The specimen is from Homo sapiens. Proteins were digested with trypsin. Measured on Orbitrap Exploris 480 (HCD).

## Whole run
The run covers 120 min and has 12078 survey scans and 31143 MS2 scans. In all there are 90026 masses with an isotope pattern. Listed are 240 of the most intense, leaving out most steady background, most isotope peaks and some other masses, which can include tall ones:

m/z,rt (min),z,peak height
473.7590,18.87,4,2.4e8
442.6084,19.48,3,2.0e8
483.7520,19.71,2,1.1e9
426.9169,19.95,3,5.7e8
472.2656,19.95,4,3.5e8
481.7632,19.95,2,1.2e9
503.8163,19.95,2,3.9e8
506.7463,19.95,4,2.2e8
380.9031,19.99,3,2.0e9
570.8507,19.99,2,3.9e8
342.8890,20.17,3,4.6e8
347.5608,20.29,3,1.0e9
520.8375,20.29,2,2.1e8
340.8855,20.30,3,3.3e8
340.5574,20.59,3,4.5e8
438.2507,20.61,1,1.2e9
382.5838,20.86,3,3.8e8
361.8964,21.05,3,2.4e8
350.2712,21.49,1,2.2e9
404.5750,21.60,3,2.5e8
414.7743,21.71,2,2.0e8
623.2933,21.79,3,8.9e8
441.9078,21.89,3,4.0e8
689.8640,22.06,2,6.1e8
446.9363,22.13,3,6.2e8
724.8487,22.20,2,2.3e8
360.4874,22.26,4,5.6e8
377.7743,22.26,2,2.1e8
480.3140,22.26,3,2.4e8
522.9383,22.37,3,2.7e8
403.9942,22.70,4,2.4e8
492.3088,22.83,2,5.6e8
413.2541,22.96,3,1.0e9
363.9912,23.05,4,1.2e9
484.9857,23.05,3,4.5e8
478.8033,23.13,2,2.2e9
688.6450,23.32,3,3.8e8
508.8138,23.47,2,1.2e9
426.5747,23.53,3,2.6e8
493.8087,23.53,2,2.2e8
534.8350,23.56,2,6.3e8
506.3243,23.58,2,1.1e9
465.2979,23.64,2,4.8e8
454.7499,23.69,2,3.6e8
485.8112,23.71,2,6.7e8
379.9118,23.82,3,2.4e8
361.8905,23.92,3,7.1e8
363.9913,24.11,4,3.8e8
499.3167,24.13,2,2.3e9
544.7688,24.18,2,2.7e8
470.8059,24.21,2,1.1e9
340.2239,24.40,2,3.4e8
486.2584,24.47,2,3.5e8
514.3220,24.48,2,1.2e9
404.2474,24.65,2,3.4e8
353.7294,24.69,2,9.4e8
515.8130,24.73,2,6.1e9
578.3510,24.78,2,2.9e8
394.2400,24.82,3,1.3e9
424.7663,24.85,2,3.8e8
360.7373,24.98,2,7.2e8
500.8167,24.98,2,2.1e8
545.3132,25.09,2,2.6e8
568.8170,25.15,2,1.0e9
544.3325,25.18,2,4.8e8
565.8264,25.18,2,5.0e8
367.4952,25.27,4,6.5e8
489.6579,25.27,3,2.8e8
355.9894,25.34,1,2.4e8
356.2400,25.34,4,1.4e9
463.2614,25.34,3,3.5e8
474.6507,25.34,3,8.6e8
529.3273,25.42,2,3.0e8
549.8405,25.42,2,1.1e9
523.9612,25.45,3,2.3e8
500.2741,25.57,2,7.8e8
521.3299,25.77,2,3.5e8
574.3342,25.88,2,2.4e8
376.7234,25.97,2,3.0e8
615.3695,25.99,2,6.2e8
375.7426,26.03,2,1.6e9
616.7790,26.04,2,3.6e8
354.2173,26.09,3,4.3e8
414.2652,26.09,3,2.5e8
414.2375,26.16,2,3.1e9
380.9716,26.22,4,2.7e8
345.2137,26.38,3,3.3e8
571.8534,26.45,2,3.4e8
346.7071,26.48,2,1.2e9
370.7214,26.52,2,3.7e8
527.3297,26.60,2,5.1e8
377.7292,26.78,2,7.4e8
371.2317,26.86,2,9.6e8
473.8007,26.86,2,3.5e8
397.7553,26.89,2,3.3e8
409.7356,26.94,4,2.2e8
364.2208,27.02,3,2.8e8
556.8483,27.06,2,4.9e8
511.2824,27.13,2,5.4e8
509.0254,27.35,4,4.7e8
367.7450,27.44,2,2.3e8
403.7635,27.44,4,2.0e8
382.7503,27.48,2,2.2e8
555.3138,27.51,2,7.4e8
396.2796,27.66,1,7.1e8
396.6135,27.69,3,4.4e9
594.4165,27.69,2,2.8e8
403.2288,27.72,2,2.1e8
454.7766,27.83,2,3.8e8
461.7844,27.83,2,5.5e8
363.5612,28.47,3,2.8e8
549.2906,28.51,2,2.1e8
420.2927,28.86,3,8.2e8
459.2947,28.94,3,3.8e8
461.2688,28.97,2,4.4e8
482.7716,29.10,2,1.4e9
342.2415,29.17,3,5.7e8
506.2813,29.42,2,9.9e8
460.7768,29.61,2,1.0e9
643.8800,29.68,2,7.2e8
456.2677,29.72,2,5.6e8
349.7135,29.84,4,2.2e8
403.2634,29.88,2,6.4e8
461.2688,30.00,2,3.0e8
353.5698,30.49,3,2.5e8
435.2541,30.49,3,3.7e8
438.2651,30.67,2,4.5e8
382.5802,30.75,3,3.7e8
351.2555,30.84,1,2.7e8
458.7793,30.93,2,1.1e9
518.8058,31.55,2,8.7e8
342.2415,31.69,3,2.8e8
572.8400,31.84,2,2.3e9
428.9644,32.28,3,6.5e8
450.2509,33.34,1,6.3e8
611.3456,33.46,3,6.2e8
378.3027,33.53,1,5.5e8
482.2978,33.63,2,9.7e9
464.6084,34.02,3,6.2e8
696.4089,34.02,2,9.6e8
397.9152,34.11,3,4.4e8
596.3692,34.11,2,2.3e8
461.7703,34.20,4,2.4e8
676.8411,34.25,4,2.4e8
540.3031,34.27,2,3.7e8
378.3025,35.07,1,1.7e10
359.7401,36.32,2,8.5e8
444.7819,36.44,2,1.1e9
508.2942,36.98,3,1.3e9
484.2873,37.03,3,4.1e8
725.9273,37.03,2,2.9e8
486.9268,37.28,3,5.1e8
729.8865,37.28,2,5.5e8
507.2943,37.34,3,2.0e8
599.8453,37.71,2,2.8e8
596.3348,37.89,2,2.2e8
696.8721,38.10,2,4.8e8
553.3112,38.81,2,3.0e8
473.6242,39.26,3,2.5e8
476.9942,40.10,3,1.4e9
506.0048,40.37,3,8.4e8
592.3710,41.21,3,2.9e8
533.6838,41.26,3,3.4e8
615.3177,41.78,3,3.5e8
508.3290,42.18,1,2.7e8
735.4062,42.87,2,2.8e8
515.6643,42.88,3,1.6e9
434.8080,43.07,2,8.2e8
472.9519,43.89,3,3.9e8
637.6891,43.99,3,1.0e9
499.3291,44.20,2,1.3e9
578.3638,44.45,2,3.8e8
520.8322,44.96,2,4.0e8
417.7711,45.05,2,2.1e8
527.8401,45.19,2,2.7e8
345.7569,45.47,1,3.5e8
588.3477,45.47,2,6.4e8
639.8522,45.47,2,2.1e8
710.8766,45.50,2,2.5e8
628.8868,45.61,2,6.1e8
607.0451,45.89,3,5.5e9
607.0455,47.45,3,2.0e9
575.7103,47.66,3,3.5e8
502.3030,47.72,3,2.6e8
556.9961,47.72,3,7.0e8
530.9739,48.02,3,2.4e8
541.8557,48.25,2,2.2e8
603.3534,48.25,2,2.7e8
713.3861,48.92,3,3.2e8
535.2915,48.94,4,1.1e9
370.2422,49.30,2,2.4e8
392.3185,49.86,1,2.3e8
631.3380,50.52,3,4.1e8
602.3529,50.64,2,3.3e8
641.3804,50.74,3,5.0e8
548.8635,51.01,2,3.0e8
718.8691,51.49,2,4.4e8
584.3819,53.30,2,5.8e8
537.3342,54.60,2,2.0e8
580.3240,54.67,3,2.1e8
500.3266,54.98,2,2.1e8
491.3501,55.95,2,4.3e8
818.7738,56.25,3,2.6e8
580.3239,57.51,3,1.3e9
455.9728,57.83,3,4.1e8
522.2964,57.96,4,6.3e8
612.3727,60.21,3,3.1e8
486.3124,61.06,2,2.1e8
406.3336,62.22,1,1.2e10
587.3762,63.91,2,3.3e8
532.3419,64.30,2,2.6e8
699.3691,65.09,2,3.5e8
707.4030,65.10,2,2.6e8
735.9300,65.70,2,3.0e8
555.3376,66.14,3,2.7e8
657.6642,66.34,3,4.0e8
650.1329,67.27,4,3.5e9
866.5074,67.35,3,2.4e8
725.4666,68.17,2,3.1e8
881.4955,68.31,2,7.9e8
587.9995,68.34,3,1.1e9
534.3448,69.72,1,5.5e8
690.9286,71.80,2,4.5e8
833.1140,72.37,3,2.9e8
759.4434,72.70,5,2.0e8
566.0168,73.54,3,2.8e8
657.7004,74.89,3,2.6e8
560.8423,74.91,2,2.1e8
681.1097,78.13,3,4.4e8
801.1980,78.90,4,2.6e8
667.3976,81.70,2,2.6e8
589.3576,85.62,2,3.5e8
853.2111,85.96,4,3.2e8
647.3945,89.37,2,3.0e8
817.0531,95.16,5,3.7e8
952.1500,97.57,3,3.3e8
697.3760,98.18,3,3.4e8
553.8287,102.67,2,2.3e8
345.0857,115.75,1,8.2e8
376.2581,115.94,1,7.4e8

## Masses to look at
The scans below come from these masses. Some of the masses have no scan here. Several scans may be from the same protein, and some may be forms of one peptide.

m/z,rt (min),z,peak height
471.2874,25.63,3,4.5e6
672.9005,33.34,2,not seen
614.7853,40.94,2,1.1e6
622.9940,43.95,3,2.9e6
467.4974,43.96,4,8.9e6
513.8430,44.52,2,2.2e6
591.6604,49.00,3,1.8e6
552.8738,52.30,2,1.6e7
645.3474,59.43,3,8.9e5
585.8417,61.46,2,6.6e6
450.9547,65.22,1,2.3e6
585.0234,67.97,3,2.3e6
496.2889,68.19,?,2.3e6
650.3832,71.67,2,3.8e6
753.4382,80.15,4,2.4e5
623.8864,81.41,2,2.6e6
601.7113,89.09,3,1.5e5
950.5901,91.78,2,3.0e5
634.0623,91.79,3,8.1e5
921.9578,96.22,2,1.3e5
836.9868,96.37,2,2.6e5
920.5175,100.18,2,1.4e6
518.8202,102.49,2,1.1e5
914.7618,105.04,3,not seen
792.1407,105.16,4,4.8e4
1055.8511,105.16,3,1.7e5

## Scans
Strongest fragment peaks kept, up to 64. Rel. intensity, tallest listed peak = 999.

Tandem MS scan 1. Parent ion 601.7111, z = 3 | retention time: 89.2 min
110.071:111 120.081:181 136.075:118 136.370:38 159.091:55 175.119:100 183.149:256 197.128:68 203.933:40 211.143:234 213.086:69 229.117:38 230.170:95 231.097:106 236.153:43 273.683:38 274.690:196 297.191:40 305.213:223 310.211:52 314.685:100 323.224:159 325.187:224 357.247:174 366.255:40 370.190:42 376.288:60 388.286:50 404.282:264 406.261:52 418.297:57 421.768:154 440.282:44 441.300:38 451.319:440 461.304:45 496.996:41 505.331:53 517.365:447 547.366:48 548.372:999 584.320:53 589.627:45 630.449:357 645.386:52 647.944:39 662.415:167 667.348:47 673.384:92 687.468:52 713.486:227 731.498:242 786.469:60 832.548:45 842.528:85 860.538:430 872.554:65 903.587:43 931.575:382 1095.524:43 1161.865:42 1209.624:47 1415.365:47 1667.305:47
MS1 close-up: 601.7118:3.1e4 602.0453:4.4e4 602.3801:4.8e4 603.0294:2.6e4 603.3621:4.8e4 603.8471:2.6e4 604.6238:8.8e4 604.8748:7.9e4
Possible sequences:
- (tmtpro)-VLLTEAPLNPK(tmtpro) [firm]
Source protein: Actin, cytoplasmic 2 (ACTG1, P63261) (or a close relative)
Assignments:
  183.149 internal PL-CO
  211.143 internal PL
  213.086 internal TE-H2O
  231.097 internal TE
  274.690 y(2) 2+
  305.213 intact tag
  325.187 internal PLN
  376.288 a(1)
  404.282 b(1)
  451.319 y(1)
  517.365 b(2)
  548.372 y(2)
  630.449 b(3)
  645.386 y(3)-NH3
  662.415 y(3)
  713.486 b(4)-H2O
  731.498 b(4)
  832.548 a(5)
  842.528 b(5)-H2O
  860.538 b(5)
  872.554 y(5)
  903.587 a(6)
  931.575 b(6)

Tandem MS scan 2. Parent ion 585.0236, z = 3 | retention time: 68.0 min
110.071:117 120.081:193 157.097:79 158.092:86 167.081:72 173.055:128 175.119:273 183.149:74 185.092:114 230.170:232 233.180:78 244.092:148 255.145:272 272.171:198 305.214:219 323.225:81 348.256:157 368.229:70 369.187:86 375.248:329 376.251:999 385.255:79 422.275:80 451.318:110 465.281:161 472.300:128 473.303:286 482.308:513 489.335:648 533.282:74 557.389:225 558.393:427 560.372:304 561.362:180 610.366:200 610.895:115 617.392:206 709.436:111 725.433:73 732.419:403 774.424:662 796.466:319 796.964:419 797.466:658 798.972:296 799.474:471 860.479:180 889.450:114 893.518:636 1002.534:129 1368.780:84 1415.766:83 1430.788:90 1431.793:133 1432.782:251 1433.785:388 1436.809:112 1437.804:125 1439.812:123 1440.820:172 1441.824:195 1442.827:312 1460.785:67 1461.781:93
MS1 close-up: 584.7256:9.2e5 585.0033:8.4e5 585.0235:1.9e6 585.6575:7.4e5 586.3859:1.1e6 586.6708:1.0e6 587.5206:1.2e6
Possible sequences: not identified

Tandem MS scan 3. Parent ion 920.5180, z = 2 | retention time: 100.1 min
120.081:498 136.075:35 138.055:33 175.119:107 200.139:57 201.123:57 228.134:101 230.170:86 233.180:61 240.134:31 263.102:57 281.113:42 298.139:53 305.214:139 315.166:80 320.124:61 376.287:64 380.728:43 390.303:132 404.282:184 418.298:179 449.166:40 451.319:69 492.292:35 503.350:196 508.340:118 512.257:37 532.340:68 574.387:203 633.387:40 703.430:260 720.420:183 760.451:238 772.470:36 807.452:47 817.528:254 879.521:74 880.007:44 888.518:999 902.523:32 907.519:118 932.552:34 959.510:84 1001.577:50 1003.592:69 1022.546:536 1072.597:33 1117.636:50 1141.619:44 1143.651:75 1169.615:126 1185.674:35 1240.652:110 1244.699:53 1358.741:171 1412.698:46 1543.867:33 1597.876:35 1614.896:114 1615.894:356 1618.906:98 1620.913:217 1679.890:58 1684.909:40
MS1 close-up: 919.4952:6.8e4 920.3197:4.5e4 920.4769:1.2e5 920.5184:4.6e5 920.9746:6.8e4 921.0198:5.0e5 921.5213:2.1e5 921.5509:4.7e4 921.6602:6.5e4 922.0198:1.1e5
Possible sequences:
- (tmtpro)-INTGM(ox)ADILVVFAR [firm]
Source protein: Macrophage metalloelastase (MMP12, P39900)
Assignments:
  120.081 immonium F
  175.119 y(1)
  305.214 intact tag
  390.303 a(1)
  418.298 b(1)
  492.292 y(4)
  532.340 b(2)
  633.387 b(3)
  817.528 y(7)
  888.518 p-CH4SO 2+
  932.552 y(8)
  959.510 b(7)-CH4SO
  1003.592 y(9)
  1072.597 b(8)-CH4SO
  1143.651 y(11)-CH4SO
  1185.674 b(9)-CH4SO
  1244.699 y(12)-CH4SO
  1358.741 y(13)-CH4SO

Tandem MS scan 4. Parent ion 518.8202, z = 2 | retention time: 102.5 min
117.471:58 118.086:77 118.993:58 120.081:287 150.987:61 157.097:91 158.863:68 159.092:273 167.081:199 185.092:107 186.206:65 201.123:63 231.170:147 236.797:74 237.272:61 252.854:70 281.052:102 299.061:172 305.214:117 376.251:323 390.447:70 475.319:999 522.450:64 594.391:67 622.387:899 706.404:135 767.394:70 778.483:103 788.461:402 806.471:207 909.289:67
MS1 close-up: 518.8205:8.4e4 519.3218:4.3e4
Possible sequences:
- (tmtpro)-AVFPSIV [good]
Source protein: Actin, cytoplasmic 2 (ACTG1, P63261) (or a close relative)
Assignments:
  118.086 y(1)
  120.081 immonium F
  157.097 internal PS-CO
  167.081 internal PS-H2O
  185.092 internal PS
  201.123 internal SI
  231.170 y(2)
  305.214 intact tag
  376.251 b(1)
  475.319 b(2)
  594.391 a(3)
  622.387 b(3)
  788.461 b(5)-H2O
  806.471 b(5)

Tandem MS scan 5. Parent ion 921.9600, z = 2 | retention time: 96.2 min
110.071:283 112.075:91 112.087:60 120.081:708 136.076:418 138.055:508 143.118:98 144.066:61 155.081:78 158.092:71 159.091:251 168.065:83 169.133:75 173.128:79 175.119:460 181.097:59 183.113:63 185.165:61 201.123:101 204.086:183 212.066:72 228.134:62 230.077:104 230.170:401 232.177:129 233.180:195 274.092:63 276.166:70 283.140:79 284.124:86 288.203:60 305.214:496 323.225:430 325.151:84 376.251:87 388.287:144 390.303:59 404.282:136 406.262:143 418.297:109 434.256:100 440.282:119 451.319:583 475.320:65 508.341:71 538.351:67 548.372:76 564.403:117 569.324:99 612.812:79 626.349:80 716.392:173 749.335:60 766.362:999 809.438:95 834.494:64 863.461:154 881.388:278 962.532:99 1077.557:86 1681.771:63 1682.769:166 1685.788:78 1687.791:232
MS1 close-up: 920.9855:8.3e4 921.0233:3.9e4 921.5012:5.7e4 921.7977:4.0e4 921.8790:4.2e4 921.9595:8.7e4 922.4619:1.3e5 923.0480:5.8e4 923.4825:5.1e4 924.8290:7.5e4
Possible sequences:
- (tmtpro)-TYFFVDNQYWR [firm]
Source protein: Macrophage metalloelastase (MMP12, P39900)
Assignments:
  112.087 immonium R-NH3
  120.081 immonium F
  136.076 immonium Y
  158.092 y(1)-NH3
  159.091 immonium W
  175.119 y(1)
  305.214 intact tag
  406.262 b(1)
  569.324 b(2)
  716.392 b(3)
  749.335 y(5)-NH3
  766.362 y(5)
  863.461 b(4)
  881.388 y(6)
  962.532 b(5)
  1077.557 b(6)

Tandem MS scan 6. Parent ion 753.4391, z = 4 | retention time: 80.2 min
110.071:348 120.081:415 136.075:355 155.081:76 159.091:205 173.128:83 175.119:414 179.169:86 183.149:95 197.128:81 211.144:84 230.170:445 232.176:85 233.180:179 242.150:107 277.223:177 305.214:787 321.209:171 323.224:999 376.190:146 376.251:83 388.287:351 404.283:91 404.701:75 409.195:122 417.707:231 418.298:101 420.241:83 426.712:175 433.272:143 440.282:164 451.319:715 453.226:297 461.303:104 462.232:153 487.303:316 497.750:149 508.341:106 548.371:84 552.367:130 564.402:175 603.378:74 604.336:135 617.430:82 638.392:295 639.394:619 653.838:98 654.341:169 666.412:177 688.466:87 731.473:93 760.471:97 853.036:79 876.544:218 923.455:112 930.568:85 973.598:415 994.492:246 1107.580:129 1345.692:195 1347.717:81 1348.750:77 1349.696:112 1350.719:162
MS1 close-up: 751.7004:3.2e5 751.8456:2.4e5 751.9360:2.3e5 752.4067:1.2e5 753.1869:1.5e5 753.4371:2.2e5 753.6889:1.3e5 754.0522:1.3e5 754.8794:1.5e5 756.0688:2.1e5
Possible sequences:
- (tmtpro)-QGNM(ox)TAALQAALK(tmtpro)NPPINTK(tmtpro) as its M+1 isotope [firm]
Source protein: Actin-related protein 2/3 complex subunit 5 (ARPC5, O15511)
Assignments:
  305.214 intact tag
  433.272 b(1)
  451.319 y(1)
  487.303 y(6) 2+
  552.367 y(2)
  604.336 b(3)
  617.430 internal ALK(tmtpro)
  666.412 y(3)
  688.466 internal AALK(tmtpro)
  731.473 internal ALK(tmtpro)N
  760.471 y(8) 2+
  876.544 y(5)
  923.455 b(6)
  973.598 y(6)
  994.492 b(7)
  1107.580 b(8)

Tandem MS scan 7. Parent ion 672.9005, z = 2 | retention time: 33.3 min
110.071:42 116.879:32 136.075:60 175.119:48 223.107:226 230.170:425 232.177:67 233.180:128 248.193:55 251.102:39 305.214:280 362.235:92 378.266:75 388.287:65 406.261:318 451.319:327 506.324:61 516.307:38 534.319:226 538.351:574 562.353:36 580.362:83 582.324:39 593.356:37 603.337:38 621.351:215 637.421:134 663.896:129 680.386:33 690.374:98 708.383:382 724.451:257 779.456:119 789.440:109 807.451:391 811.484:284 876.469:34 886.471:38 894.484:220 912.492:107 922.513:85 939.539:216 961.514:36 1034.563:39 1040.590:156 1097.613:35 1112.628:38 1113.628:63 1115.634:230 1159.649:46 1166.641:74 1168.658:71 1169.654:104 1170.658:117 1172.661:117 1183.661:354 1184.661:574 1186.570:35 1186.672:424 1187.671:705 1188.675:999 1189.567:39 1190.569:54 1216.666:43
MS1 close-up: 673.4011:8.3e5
Possible sequences:
- (tmtpro)-TQSSVSK(tmtpro) [firm]
Source protein: Synaptopodin-2 (SYNPO2, Q9UMS6)
Assignments:
  305.214 intact tag
  378.266 a(1)
  406.261 b(1)
  451.319 y(1)
  506.324 a(2)
  516.307 b(2)-H2O
  534.319 b(2)
  538.351 y(2)
  593.356 a(3)
  603.337 b(3)-H2O
  621.351 b(3)
  637.421 y(3)
  663.896 p-H2O 2+
  680.386 a(4)
  690.374 b(4)-H2O
  708.383 b(4)
  724.451 y(4)
  779.456 a(5)
  789.440 b(5)-H2O
  807.451 b(5)
  811.484 y(5)
  876.469 b(6)-H2O
  894.484 b(6)
  922.513 y(6)-NH3
  939.539 y(6)

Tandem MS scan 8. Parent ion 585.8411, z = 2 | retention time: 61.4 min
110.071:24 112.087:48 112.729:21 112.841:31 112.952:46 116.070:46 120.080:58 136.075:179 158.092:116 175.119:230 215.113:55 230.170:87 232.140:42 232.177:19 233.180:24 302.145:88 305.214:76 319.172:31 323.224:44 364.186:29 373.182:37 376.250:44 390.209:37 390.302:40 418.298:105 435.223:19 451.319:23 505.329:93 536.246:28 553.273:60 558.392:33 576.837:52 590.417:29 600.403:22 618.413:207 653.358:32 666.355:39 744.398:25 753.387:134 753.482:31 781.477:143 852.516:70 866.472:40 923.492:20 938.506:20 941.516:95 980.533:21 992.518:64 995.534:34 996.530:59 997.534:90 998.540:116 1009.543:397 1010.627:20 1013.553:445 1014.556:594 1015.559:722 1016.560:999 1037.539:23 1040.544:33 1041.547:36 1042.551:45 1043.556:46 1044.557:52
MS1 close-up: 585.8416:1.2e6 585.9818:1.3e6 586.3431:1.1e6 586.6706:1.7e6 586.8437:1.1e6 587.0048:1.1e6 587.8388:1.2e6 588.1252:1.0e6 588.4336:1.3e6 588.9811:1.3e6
Possible sequences:
- (tmtpro)-LSLYASGR [firm]
Source protein: Actin, cytoplasmic 2 (ACTG1, P63261) (or a close relative)
Assignments:
  112.087 immonium R-NH3
  136.075 immonium Y
  158.092 y(1)-NH3
  175.119 y(1)
  215.113 y(2)-NH3
  232.140 y(2)
  302.145 y(3)-NH3
  305.214 intact tag
  319.172 y(3)
  364.186 internal SLY
  373.182 y(4)-NH3
  390.209 y(4)
  390.302 a(1)
  418.298 b(1)
  435.223 internal SLYA
  505.329 b(2)
  536.246 y(5)-NH3
  553.273 y(5)
  576.837 p-H2O 2+
  590.417 a(3)
  600.403 b(3)-H2O
  618.413 b(3)
  666.355 y(6)
  753.387 y(7)
  753.482 a(4)
  781.477 b(4)
  852.516 b(5)

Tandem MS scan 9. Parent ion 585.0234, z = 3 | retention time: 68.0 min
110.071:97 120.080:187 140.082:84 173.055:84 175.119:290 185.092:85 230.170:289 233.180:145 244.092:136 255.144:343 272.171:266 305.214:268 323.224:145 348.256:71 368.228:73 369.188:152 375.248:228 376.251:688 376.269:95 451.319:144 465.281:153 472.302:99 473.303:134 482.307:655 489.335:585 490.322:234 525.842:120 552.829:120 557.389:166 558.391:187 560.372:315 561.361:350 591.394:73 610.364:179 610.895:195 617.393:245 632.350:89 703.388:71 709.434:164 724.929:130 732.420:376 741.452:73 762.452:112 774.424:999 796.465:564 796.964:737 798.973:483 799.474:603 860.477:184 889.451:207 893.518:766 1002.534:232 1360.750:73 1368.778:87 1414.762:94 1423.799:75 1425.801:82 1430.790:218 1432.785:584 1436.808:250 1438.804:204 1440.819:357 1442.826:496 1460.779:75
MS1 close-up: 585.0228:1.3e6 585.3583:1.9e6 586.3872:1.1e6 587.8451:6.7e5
Possible sequences: no reliable match

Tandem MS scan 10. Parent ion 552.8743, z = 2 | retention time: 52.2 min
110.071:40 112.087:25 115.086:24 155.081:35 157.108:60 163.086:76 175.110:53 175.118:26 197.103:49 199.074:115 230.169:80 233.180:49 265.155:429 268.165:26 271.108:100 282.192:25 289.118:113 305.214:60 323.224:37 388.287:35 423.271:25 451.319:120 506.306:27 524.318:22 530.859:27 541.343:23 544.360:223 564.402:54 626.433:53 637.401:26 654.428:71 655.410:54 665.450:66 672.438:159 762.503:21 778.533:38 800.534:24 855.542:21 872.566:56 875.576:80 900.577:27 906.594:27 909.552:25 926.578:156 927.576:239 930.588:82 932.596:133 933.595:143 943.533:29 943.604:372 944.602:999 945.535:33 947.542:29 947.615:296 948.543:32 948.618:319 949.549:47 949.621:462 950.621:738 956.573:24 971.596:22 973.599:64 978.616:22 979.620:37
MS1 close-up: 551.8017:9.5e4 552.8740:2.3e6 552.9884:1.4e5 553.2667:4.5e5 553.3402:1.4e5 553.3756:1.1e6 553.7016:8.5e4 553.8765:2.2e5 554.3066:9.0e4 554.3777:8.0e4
Possible sequences:
- RGILTLK(tmtpro) [fair]
Source protein: Actin, cytoplasmic 2 (ACTG1, P63261) (or a close relative), if the peptide is right
Assignments:
  112.087 immonium R-NH3
  197.103 b(2)-NH3
  305.214 intact tag
  423.271 b(4)-NH3
  451.319 y(1)
  524.318 b(5)-NH3
  541.343 b(5)
  544.360 p-NH3 2+
  564.402 y(2)
  626.433 a(6)
  637.401 b(6)-NH3
  654.428 b(6)
  665.450 y(3)
  778.533 y(4)

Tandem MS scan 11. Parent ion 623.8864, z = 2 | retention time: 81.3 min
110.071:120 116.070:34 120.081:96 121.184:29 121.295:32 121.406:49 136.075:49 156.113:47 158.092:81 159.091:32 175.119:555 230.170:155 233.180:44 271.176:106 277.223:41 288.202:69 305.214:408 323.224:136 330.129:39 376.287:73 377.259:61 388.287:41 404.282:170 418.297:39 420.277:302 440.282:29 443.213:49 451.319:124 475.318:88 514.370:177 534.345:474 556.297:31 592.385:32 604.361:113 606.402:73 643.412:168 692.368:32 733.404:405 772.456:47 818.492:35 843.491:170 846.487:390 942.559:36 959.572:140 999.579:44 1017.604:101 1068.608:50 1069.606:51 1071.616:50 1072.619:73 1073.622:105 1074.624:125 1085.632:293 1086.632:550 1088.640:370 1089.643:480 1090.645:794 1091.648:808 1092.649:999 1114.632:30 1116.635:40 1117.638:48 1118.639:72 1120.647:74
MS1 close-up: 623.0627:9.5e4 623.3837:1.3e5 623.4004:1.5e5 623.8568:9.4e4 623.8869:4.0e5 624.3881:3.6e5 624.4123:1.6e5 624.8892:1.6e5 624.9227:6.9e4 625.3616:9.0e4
Possible sequences:
- (tmtpro)-VAEELILR [firm]
Source protein: Synaptopodin-2 (SYNPO2, Q9UMS6)
Assignments:
  158.092 y(1)-NH3
  175.119 y(1)
  271.176 y(2)-NH3
  288.202 y(2)
  305.214 intact tag
  330.129 internal AEE
  376.287 a(1)
  404.282 b(1)
  443.213 internal AEEL
  475.318 b(2)
  514.370 y(4)
  604.361 b(3)
  643.412 y(5)
  733.404 b(4)
  772.456 y(6)
  818.492 a(5)
  843.491 y(7)
  846.487 b(5)
  959.572 b(6)

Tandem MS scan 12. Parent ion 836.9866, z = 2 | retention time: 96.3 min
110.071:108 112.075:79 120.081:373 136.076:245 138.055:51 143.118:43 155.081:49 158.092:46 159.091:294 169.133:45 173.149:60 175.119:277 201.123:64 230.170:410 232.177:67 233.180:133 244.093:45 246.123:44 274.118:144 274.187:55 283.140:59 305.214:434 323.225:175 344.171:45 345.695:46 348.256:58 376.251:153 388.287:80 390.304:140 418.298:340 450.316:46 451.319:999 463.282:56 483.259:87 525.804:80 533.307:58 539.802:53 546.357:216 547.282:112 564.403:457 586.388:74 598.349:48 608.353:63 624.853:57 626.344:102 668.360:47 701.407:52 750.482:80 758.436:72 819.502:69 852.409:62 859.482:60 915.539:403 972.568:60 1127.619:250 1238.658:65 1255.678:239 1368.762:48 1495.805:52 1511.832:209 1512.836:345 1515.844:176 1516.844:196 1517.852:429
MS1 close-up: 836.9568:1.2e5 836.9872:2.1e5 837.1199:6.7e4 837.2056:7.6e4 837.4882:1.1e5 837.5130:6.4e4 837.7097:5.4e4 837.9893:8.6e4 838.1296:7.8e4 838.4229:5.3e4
Possible sequences:
- (tmtpro)-IQPDTIIQVWR [firm]
Source protein: Beta-hexosaminidase subunit alpha (HEXA, P06865)
Assignments:
  158.092 y(1)-NH3
  159.091 immonium W
  175.119 y(1)
  305.214 intact tag
  344.171 y(2)-NH3
  390.304 a(1)
  418.298 b(1)
  546.357 b(2)
  668.360 internal PDTIIQ
  701.407 y(5)
  758.436 b(4)
  859.482 b(5)
  915.539 y(7)
  972.568 b(6)
  1127.619 y(9)
  1238.658 y(10)-NH3
  1255.678 y(10)

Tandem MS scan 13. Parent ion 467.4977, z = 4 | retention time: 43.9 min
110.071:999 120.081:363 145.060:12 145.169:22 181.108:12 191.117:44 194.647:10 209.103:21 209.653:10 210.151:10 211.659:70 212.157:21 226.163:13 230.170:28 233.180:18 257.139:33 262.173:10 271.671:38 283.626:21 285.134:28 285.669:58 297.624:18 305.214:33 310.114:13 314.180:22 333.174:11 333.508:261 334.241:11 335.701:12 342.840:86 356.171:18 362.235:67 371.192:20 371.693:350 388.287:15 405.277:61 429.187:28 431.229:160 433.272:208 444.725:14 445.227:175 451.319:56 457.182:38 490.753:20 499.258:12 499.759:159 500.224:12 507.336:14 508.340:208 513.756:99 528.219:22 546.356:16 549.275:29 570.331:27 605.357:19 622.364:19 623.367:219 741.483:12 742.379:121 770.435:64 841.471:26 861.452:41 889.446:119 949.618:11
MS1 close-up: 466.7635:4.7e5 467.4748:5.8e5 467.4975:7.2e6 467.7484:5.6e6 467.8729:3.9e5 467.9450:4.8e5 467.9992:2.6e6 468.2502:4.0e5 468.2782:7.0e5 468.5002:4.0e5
Possible sequences:
- (tmtpro)-GAHGDFHAFDGK(tmtpro) [firm]
Source protein: Macrophage metalloelastase (MMP12, P39900)
Assignments:
  110.071 immonium H
  120.081 immonium F
  181.108 internal AH-CO
  209.103 internal AH
  226.163 y(1) 2+
  257.139 internal FH-CO
  285.134 internal FH
  285.669 b(3) 2+
  305.214 intact tag
  310.114 internal HGD
  314.180 b(4) 2+
  334.241 a(1)
  342.840 b(7) 3+
  356.171 internal FHA
  362.235 b(1)
  371.693 b(5) 2+
  405.277 a(2)
  433.272 b(2)
  445.227 b(6) 2+
  451.319 y(1)
  457.182 internal HGDF
  508.340 y(2)
  513.756 b(7) 2+
  549.275 b(8) 2+
  570.331 b(3)
  605.357 y(3)-H2O
  623.367 y(3)
  742.379 b(5)
  770.435 y(4)
  841.471 y(5)
  861.452 a(6)
  889.446 b(6)

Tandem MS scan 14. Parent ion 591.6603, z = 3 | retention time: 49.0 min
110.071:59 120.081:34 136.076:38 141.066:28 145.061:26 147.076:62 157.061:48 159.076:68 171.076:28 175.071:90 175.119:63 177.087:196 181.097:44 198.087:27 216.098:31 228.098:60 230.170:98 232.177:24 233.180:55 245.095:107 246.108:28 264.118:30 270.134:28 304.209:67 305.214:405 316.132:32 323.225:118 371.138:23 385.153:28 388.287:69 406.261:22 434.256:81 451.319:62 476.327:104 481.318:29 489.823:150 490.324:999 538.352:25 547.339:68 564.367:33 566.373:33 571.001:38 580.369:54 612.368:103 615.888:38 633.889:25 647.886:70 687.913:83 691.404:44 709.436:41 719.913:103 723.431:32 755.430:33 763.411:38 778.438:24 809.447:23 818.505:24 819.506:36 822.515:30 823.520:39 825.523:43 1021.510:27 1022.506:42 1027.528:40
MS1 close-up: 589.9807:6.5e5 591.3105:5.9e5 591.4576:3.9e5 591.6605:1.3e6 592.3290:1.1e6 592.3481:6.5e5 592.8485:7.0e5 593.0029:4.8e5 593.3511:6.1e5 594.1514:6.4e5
Possible sequences:
- (tmtpro)-ELK(tmtpro)PM(ox)ASGASSA [firm]
Source protein: Choline transporter-like protein 1 (SLC44A1, Q8WWI5)
Assignments:
  145.061 internal SG
  147.076 internal SS-CO
  157.061 internal SS-H2O
  159.076 y(2)-H2O
  175.071 internal SS
  177.087 y(2)
  198.087 internal ASG-H2O
  216.098 internal ASG
  245.095 internal PM(ox)
  246.108 y(3)-H2O
  264.118 y(3)
  305.214 intact tag
  316.132 internal PM(ox)A
  406.261 a(1)
  434.256 b(1)
  481.318 b(3)-H2O 2+
  490.324 b(3) 2+
  547.339 b(2)
  612.368 b(5) 2+
  647.886 b(6) 2+
  691.404 b(7) 2+
  719.913 b(8) 2+
  755.430 b(9) 2+

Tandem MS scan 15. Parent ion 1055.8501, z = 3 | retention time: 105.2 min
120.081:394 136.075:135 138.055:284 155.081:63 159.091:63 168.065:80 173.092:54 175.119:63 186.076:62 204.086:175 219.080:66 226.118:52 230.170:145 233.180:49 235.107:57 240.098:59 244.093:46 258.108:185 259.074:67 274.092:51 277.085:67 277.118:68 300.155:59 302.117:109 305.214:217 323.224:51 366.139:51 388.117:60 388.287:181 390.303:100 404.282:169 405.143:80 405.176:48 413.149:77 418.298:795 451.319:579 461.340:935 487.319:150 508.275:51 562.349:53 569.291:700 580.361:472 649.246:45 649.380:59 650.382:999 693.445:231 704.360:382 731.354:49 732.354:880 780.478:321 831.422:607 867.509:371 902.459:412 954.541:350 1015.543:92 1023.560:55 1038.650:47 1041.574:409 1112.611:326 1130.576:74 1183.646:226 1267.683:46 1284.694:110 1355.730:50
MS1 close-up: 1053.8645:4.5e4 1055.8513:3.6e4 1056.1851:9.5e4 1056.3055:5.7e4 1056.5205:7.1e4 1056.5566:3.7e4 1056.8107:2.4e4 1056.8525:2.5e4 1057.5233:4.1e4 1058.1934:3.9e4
Possible sequences:
- (tmtpro)-LC(triox)YVALDFEQEM(ox)ATAASSSSLEK(tmtpro) [good]
Source protein: Actin, cytoplasmic 2 (ACTG1, P63261) (or a close relative)
Assignments:
  120.081 immonium F
  136.075 immonium Y
  155.081 internal AT-H2O
  173.092 internal AT
  219.080 internal M(ox)A
  240.098 internal EQ-H2O
  258.108 internal EQ
  259.074 internal EM(ox)-H2O
  277.085 internal EM(ox)
  277.118 internal FE
  300.155 internal ALD
  305.214 intact tag
  390.303 a(1)
  405.143 internal QEM(ox)
  405.176 internal FEQ
  418.298 b(1)
  451.319 y(1)
  562.349 y(2)-H2O
  569.291 b(2)
  580.361 y(2)
  693.445 y(3)
  704.360 a(3)
  732.354 b(3)
  780.478 y(4)
  831.422 b(4)
  867.509 y(5)
  902.459 b(5)
  954.541 y(6)
  1015.543 b(6)
  1023.560 y(7)-H2O
  1041.574 y(7)
  1112.611 y(8)
  1130.576 b(7)
  1183.646 y(9)
  1284.694 y(10)
  1355.730 y(11)

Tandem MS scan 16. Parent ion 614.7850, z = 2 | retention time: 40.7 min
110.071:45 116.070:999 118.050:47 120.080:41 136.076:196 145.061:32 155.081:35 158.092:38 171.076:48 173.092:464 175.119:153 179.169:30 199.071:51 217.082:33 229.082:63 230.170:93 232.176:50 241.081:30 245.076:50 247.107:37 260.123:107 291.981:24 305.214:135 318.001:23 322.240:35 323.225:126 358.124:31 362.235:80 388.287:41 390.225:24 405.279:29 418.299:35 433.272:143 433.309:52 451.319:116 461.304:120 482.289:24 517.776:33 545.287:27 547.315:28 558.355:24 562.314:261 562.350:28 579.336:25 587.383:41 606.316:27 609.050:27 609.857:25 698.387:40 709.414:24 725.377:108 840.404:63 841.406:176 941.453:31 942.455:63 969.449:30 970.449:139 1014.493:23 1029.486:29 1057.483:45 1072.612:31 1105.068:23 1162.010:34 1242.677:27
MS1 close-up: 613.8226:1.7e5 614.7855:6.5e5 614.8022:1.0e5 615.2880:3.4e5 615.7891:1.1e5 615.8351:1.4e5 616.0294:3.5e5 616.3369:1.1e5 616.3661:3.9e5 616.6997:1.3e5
Possible sequences:
- (tmtpro)-QEYDESGP [firm]
Source protein: Actin, cytoplasmic 2 (ACTG1, P63261) (or a close relative)
Assignments:
  116.070 y(1)
  136.076 immonium Y
  145.061 internal SG
  155.081 y(2)-H2O
  173.092 y(2)
  199.071 internal ES-H2O
  217.082 internal ES
  245.076 internal DE
  260.123 y(3)
  305.214 intact tag
  405.279 a(1)
  433.272 b(1)
  545.287 b(2)-NH3
  562.314 b(2)
  725.377 b(3)
  840.404 b(4)
  941.453 a(5)
  969.449 b(5)

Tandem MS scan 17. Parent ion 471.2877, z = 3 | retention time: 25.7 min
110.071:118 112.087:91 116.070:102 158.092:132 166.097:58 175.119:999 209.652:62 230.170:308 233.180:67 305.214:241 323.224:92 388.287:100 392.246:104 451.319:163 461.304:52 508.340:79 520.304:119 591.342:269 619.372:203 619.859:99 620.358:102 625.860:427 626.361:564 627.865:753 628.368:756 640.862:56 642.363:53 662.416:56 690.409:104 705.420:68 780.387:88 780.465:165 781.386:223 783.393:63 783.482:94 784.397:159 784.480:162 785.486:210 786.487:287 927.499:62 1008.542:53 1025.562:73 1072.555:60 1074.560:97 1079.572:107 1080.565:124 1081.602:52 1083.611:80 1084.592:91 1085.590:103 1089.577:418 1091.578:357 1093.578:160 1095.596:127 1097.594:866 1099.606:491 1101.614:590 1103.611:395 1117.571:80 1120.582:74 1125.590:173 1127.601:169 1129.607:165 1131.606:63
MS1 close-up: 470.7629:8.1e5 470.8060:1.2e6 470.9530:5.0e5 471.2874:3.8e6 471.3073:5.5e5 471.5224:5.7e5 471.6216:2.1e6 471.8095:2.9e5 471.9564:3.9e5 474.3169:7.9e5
Possible sequences:
- (tmtpro)-SQAVK(tmtpro)DR [good]
Source protein: Actin-related protein 2/3 complex subunit 5 (ARPC5, O15511)
Assignments:
  112.087 immonium R-NH3
  158.092 y(1)-NH3
  175.119 y(1)
  305.214 intact tag
  392.246 b(1)
  520.304 b(2)
  591.342 b(3)
  619.372 b(6) 2+
  662.416 a(4)
  690.409 b(4)
  705.420 y(3)-NH3

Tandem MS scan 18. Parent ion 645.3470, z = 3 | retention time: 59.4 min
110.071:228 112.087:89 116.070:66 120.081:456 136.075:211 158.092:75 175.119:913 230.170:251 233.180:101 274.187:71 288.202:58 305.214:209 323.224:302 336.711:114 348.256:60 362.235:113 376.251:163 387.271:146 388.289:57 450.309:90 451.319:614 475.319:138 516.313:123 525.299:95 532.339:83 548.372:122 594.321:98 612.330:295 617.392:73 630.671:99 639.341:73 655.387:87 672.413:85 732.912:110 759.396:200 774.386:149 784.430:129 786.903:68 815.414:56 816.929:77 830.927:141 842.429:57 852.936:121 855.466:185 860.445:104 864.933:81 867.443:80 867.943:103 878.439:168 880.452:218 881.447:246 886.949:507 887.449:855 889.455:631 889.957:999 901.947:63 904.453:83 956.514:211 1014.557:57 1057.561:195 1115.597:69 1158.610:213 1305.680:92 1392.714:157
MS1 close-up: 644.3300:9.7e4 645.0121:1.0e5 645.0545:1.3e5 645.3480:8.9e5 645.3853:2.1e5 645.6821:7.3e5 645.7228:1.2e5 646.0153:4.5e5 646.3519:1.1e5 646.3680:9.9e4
Possible sequences:
- (tmtpro)-GYSFTTTAEREIVR [firm]
Source protein: Actin, cytoplasmic 2 (ACTG1, P63261) (or a close relative)
Assignments:
  112.087 immonium R-NH3
  120.081 immonium F
  136.075 immonium Y
  158.092 y(1)-NH3
  175.119 y(1)
  274.187 y(2)
  305.214 intact tag
  336.711 y(5) 2+
  362.235 b(1)
  387.271 y(3)
  516.313 y(4)
  525.299 b(2)
  594.321 b(3)-H2O
  612.330 b(3)
  639.341 p-H2O 3+
  655.387 y(5)-NH3
  672.413 y(5)
  759.396 b(4)
  774.386 b(11) 2+
  784.430 y(6)-NH3
  786.903 y(13) 2+
  830.927 b(12) 2+
  842.429 b(5)-H2O
  855.466 y(7)-NH3
  860.445 b(5)
  956.514 y(8)-NH3
  1057.561 y(9)-NH3
  1158.610 y(10)-NH3
  1305.680 y(11)-NH3
  1392.714 y(12)-NH3

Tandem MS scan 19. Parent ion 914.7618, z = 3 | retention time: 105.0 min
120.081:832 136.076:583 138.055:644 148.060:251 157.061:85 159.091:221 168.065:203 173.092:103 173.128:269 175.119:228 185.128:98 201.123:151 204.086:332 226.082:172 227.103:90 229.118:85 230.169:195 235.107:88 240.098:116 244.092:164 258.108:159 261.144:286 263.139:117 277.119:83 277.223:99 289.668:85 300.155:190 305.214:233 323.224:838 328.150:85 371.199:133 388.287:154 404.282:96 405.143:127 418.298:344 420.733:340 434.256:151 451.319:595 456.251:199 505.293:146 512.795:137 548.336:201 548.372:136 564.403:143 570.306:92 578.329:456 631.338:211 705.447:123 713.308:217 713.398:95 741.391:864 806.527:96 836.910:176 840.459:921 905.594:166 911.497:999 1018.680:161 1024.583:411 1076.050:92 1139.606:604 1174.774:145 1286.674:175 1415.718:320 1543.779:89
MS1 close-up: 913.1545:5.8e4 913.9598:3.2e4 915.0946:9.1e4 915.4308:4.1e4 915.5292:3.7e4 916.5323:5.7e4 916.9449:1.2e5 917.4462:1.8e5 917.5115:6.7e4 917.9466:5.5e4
Possible sequences:
- (tmtpro)-LC(cam)YVALDFEQEM(ox)ATAASSSSLE [firm]
Source protein: Actin, cytoplasmic 2 (ACTG1, P63261) (or a close relative)
Assignments:
  120.081 immonium F
  136.076 immonium Y
  148.060 y(1)
  173.092 internal AT
  173.128 internal SL-CO
  185.128 internal AL
  201.123 internal SL
  229.118 internal LD
  240.098 internal EQ-H2O
  258.108 internal EQ
  261.144 y(2)
  263.139 internal YV
  277.119 internal FE
  300.155 internal ALD
  305.214 intact tag
  405.143 internal QEM(ox)
  418.298 b(1)
  578.329 b(2)
  713.398 a(3)
  741.391 b(3)
  840.459 b(4)
  911.497 b(5)
  1024.583 b(6)
  1139.606 b(7)
  1286.674 b(8)
  1415.718 b(9)
  1543.779 b(10)

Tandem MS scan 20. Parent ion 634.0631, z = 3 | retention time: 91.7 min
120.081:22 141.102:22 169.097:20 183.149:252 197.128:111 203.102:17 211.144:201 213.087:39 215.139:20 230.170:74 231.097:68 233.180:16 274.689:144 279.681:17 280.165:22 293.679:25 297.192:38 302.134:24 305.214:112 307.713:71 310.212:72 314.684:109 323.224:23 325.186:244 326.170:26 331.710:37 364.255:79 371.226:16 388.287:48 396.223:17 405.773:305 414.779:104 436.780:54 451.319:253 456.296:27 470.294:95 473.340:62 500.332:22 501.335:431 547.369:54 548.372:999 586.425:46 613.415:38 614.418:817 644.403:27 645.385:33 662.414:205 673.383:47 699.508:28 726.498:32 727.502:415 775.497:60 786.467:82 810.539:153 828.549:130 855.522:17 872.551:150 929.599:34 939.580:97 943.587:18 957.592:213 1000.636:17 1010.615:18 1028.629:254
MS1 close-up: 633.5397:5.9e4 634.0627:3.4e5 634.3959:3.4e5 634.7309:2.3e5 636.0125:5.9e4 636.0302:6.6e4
Against scan 1, the neutral mass is about 97.06 Da heavier. Recurring here: scan 1's y(1), y(2), y(2) 2+, y(3) and y(5). Shifted by that mass: scan 1's b(1) to 501.335 (b(2) here), b(2) to 614.418 (b(3) here), b(3) to 727.502 (b(4) here), b(4) to 828.549 (b(5) here), b(5) to 957.592 (b(6) here).
Possible sequences:
- (tmtpro)-PVLLTEAPLNPK(tmtpro) [firm]
Source protein: Actin, cytoplasmic 2 (ACTG1, P63261) (or a close relative)
Assignments:
  141.102 internal AP-CO
  169.097 internal AP
  183.149 internal PL-CO
  197.128 internal LT-H2O
  203.102 internal TE-CO
  211.144 internal PL
  213.087 internal TE-H2O
  215.139 internal LT
  231.097 internal TE
  274.689 y(2) 2+
  302.134 internal TEA
  305.214 intact tag
  325.186 internal PLN
  331.710 y(3) 2+
  396.223 internal APLN
  436.780 y(5) 2+
  451.319 y(1)
  473.340 a(2)
  501.335 b(2)
  548.372 y(2)
  586.425 a(3)
  614.418 b(3)
  644.403 y(3)-H2O
  645.385 y(3)-NH3
  662.414 y(3)
  699.508 a(4)
  727.502 b(4)
  775.497 y(4)
  810.539 b(5)-H2O
  828.549 b(5)
  855.522 y(5)-NH3
  872.551 y(5)
  929.599 a(6)
  939.580 b(6)-H2O
  943.587 y(6)
  957.592 b(6)
  1000.636 a(7)
  1010.615 b(7)-H2O
  1028.629 b(7)

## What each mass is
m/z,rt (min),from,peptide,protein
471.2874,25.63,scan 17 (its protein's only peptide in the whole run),(tmtpro)-SQAVK(tmtpro)DR,ARPC5 (rests on one peptide)
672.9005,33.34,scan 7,(tmtpro)-TQSSVSK(tmtpro),SYNPO2
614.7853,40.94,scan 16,(tmtpro)-QEYDESGP,ACTG1 (or a close relative)
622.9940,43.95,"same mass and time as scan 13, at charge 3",(tmtpro)-GAHGDFHAFDGK(tmtpro),MMP12
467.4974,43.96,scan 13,(tmtpro)-GAHGDFHAFDGK(tmtpro),MMP12
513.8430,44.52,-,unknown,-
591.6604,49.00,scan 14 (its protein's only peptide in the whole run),(tmtpro)-ELK(tmtpro)PM(ox)ASGASSA,SLC44A1 (rests on one peptide)
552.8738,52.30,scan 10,RGILTLK(tmtpro) (uncertain),"ACTG1 (or a close relative), if the peptide is right"
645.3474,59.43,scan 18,(tmtpro)-GYSFTTTAEREIVR,ACTG1 (or a close relative)
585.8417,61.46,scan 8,(tmtpro)-LSLYASGR,ACTG1 (or a close relative)
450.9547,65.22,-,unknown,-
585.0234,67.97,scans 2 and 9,unknown,-
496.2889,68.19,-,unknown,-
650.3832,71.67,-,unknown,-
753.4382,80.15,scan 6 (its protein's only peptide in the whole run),(tmtpro)-QGNM(ox)TAALQAALK(tmtpro)NPPINTK(tmtpro) as its M+1 isotope,ARPC5 (rests on one peptide)
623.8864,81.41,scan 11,(tmtpro)-VAEELILR,SYNPO2
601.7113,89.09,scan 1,(tmtpro)-VLLTEAPLNPK(tmtpro),ACTG1 (or a close relative)
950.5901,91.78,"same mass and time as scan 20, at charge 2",(tmtpro)-PVLLTEAPLNPK(tmtpro),ACTG1 (or a close relative)
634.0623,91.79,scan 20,(tmtpro)-PVLLTEAPLNPK(tmtpro),ACTG1 (or a close relative)
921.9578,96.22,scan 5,(tmtpro)-TYFFVDNQYWR,MMP12
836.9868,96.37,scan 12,(tmtpro)-IQPDTIIQVWR,HEXA
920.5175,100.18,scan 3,(tmtpro)-INTGM(ox)ADILVVFAR,MMP12
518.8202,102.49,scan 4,(tmtpro)-AVFPSIV,ACTG1 (or a close relative)
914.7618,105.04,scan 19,(tmtpro)-LC(cam)YVALDFEQEM(ox)ATAASSSSLE,ACTG1 (or a close relative)
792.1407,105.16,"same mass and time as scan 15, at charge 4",(tmtpro)-LC(triox)YVALDFEQEM(ox)ATAASSSSLEK(tmtpro),ACTG1 (or a close relative)
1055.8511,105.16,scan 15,(tmtpro)-LC(triox)YVALDFEQEM(ox)ATAASSSSLEK(tmtpro),ACTG1 (or a close relative)

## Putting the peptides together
- Scans 1, 4, 8, 15, 16, 18, 19 and 20: 8 peptides of Actin, cytoplasmic 2 (ACTG1, P63261). These scans cover residues 29-35, 102-113, 140-147, 197-210, 216-238 and 360-367 of its 375 residues. Each could also come from a close relative. Scan 10 may belong here too.
- Scans 3, 5 and 13: 3 peptides of Macrophage metalloelastase (MMP12, P39900). These scans cover residues 152-177 and 392-402 of its 470 residues.
- Scans 6 and 17: 2 peptides of Actin-related protein 2/3 complex subunit 5 (ARPC5, O15511). These scans cover residues 48-74 of its 151 residues.
- Scans 7 and 11: 2 peptides of Synaptopodin-2 (SYNPO2, Q9UMS6). These scans cover residues 178-185 and 546-552 of its 1093 residues.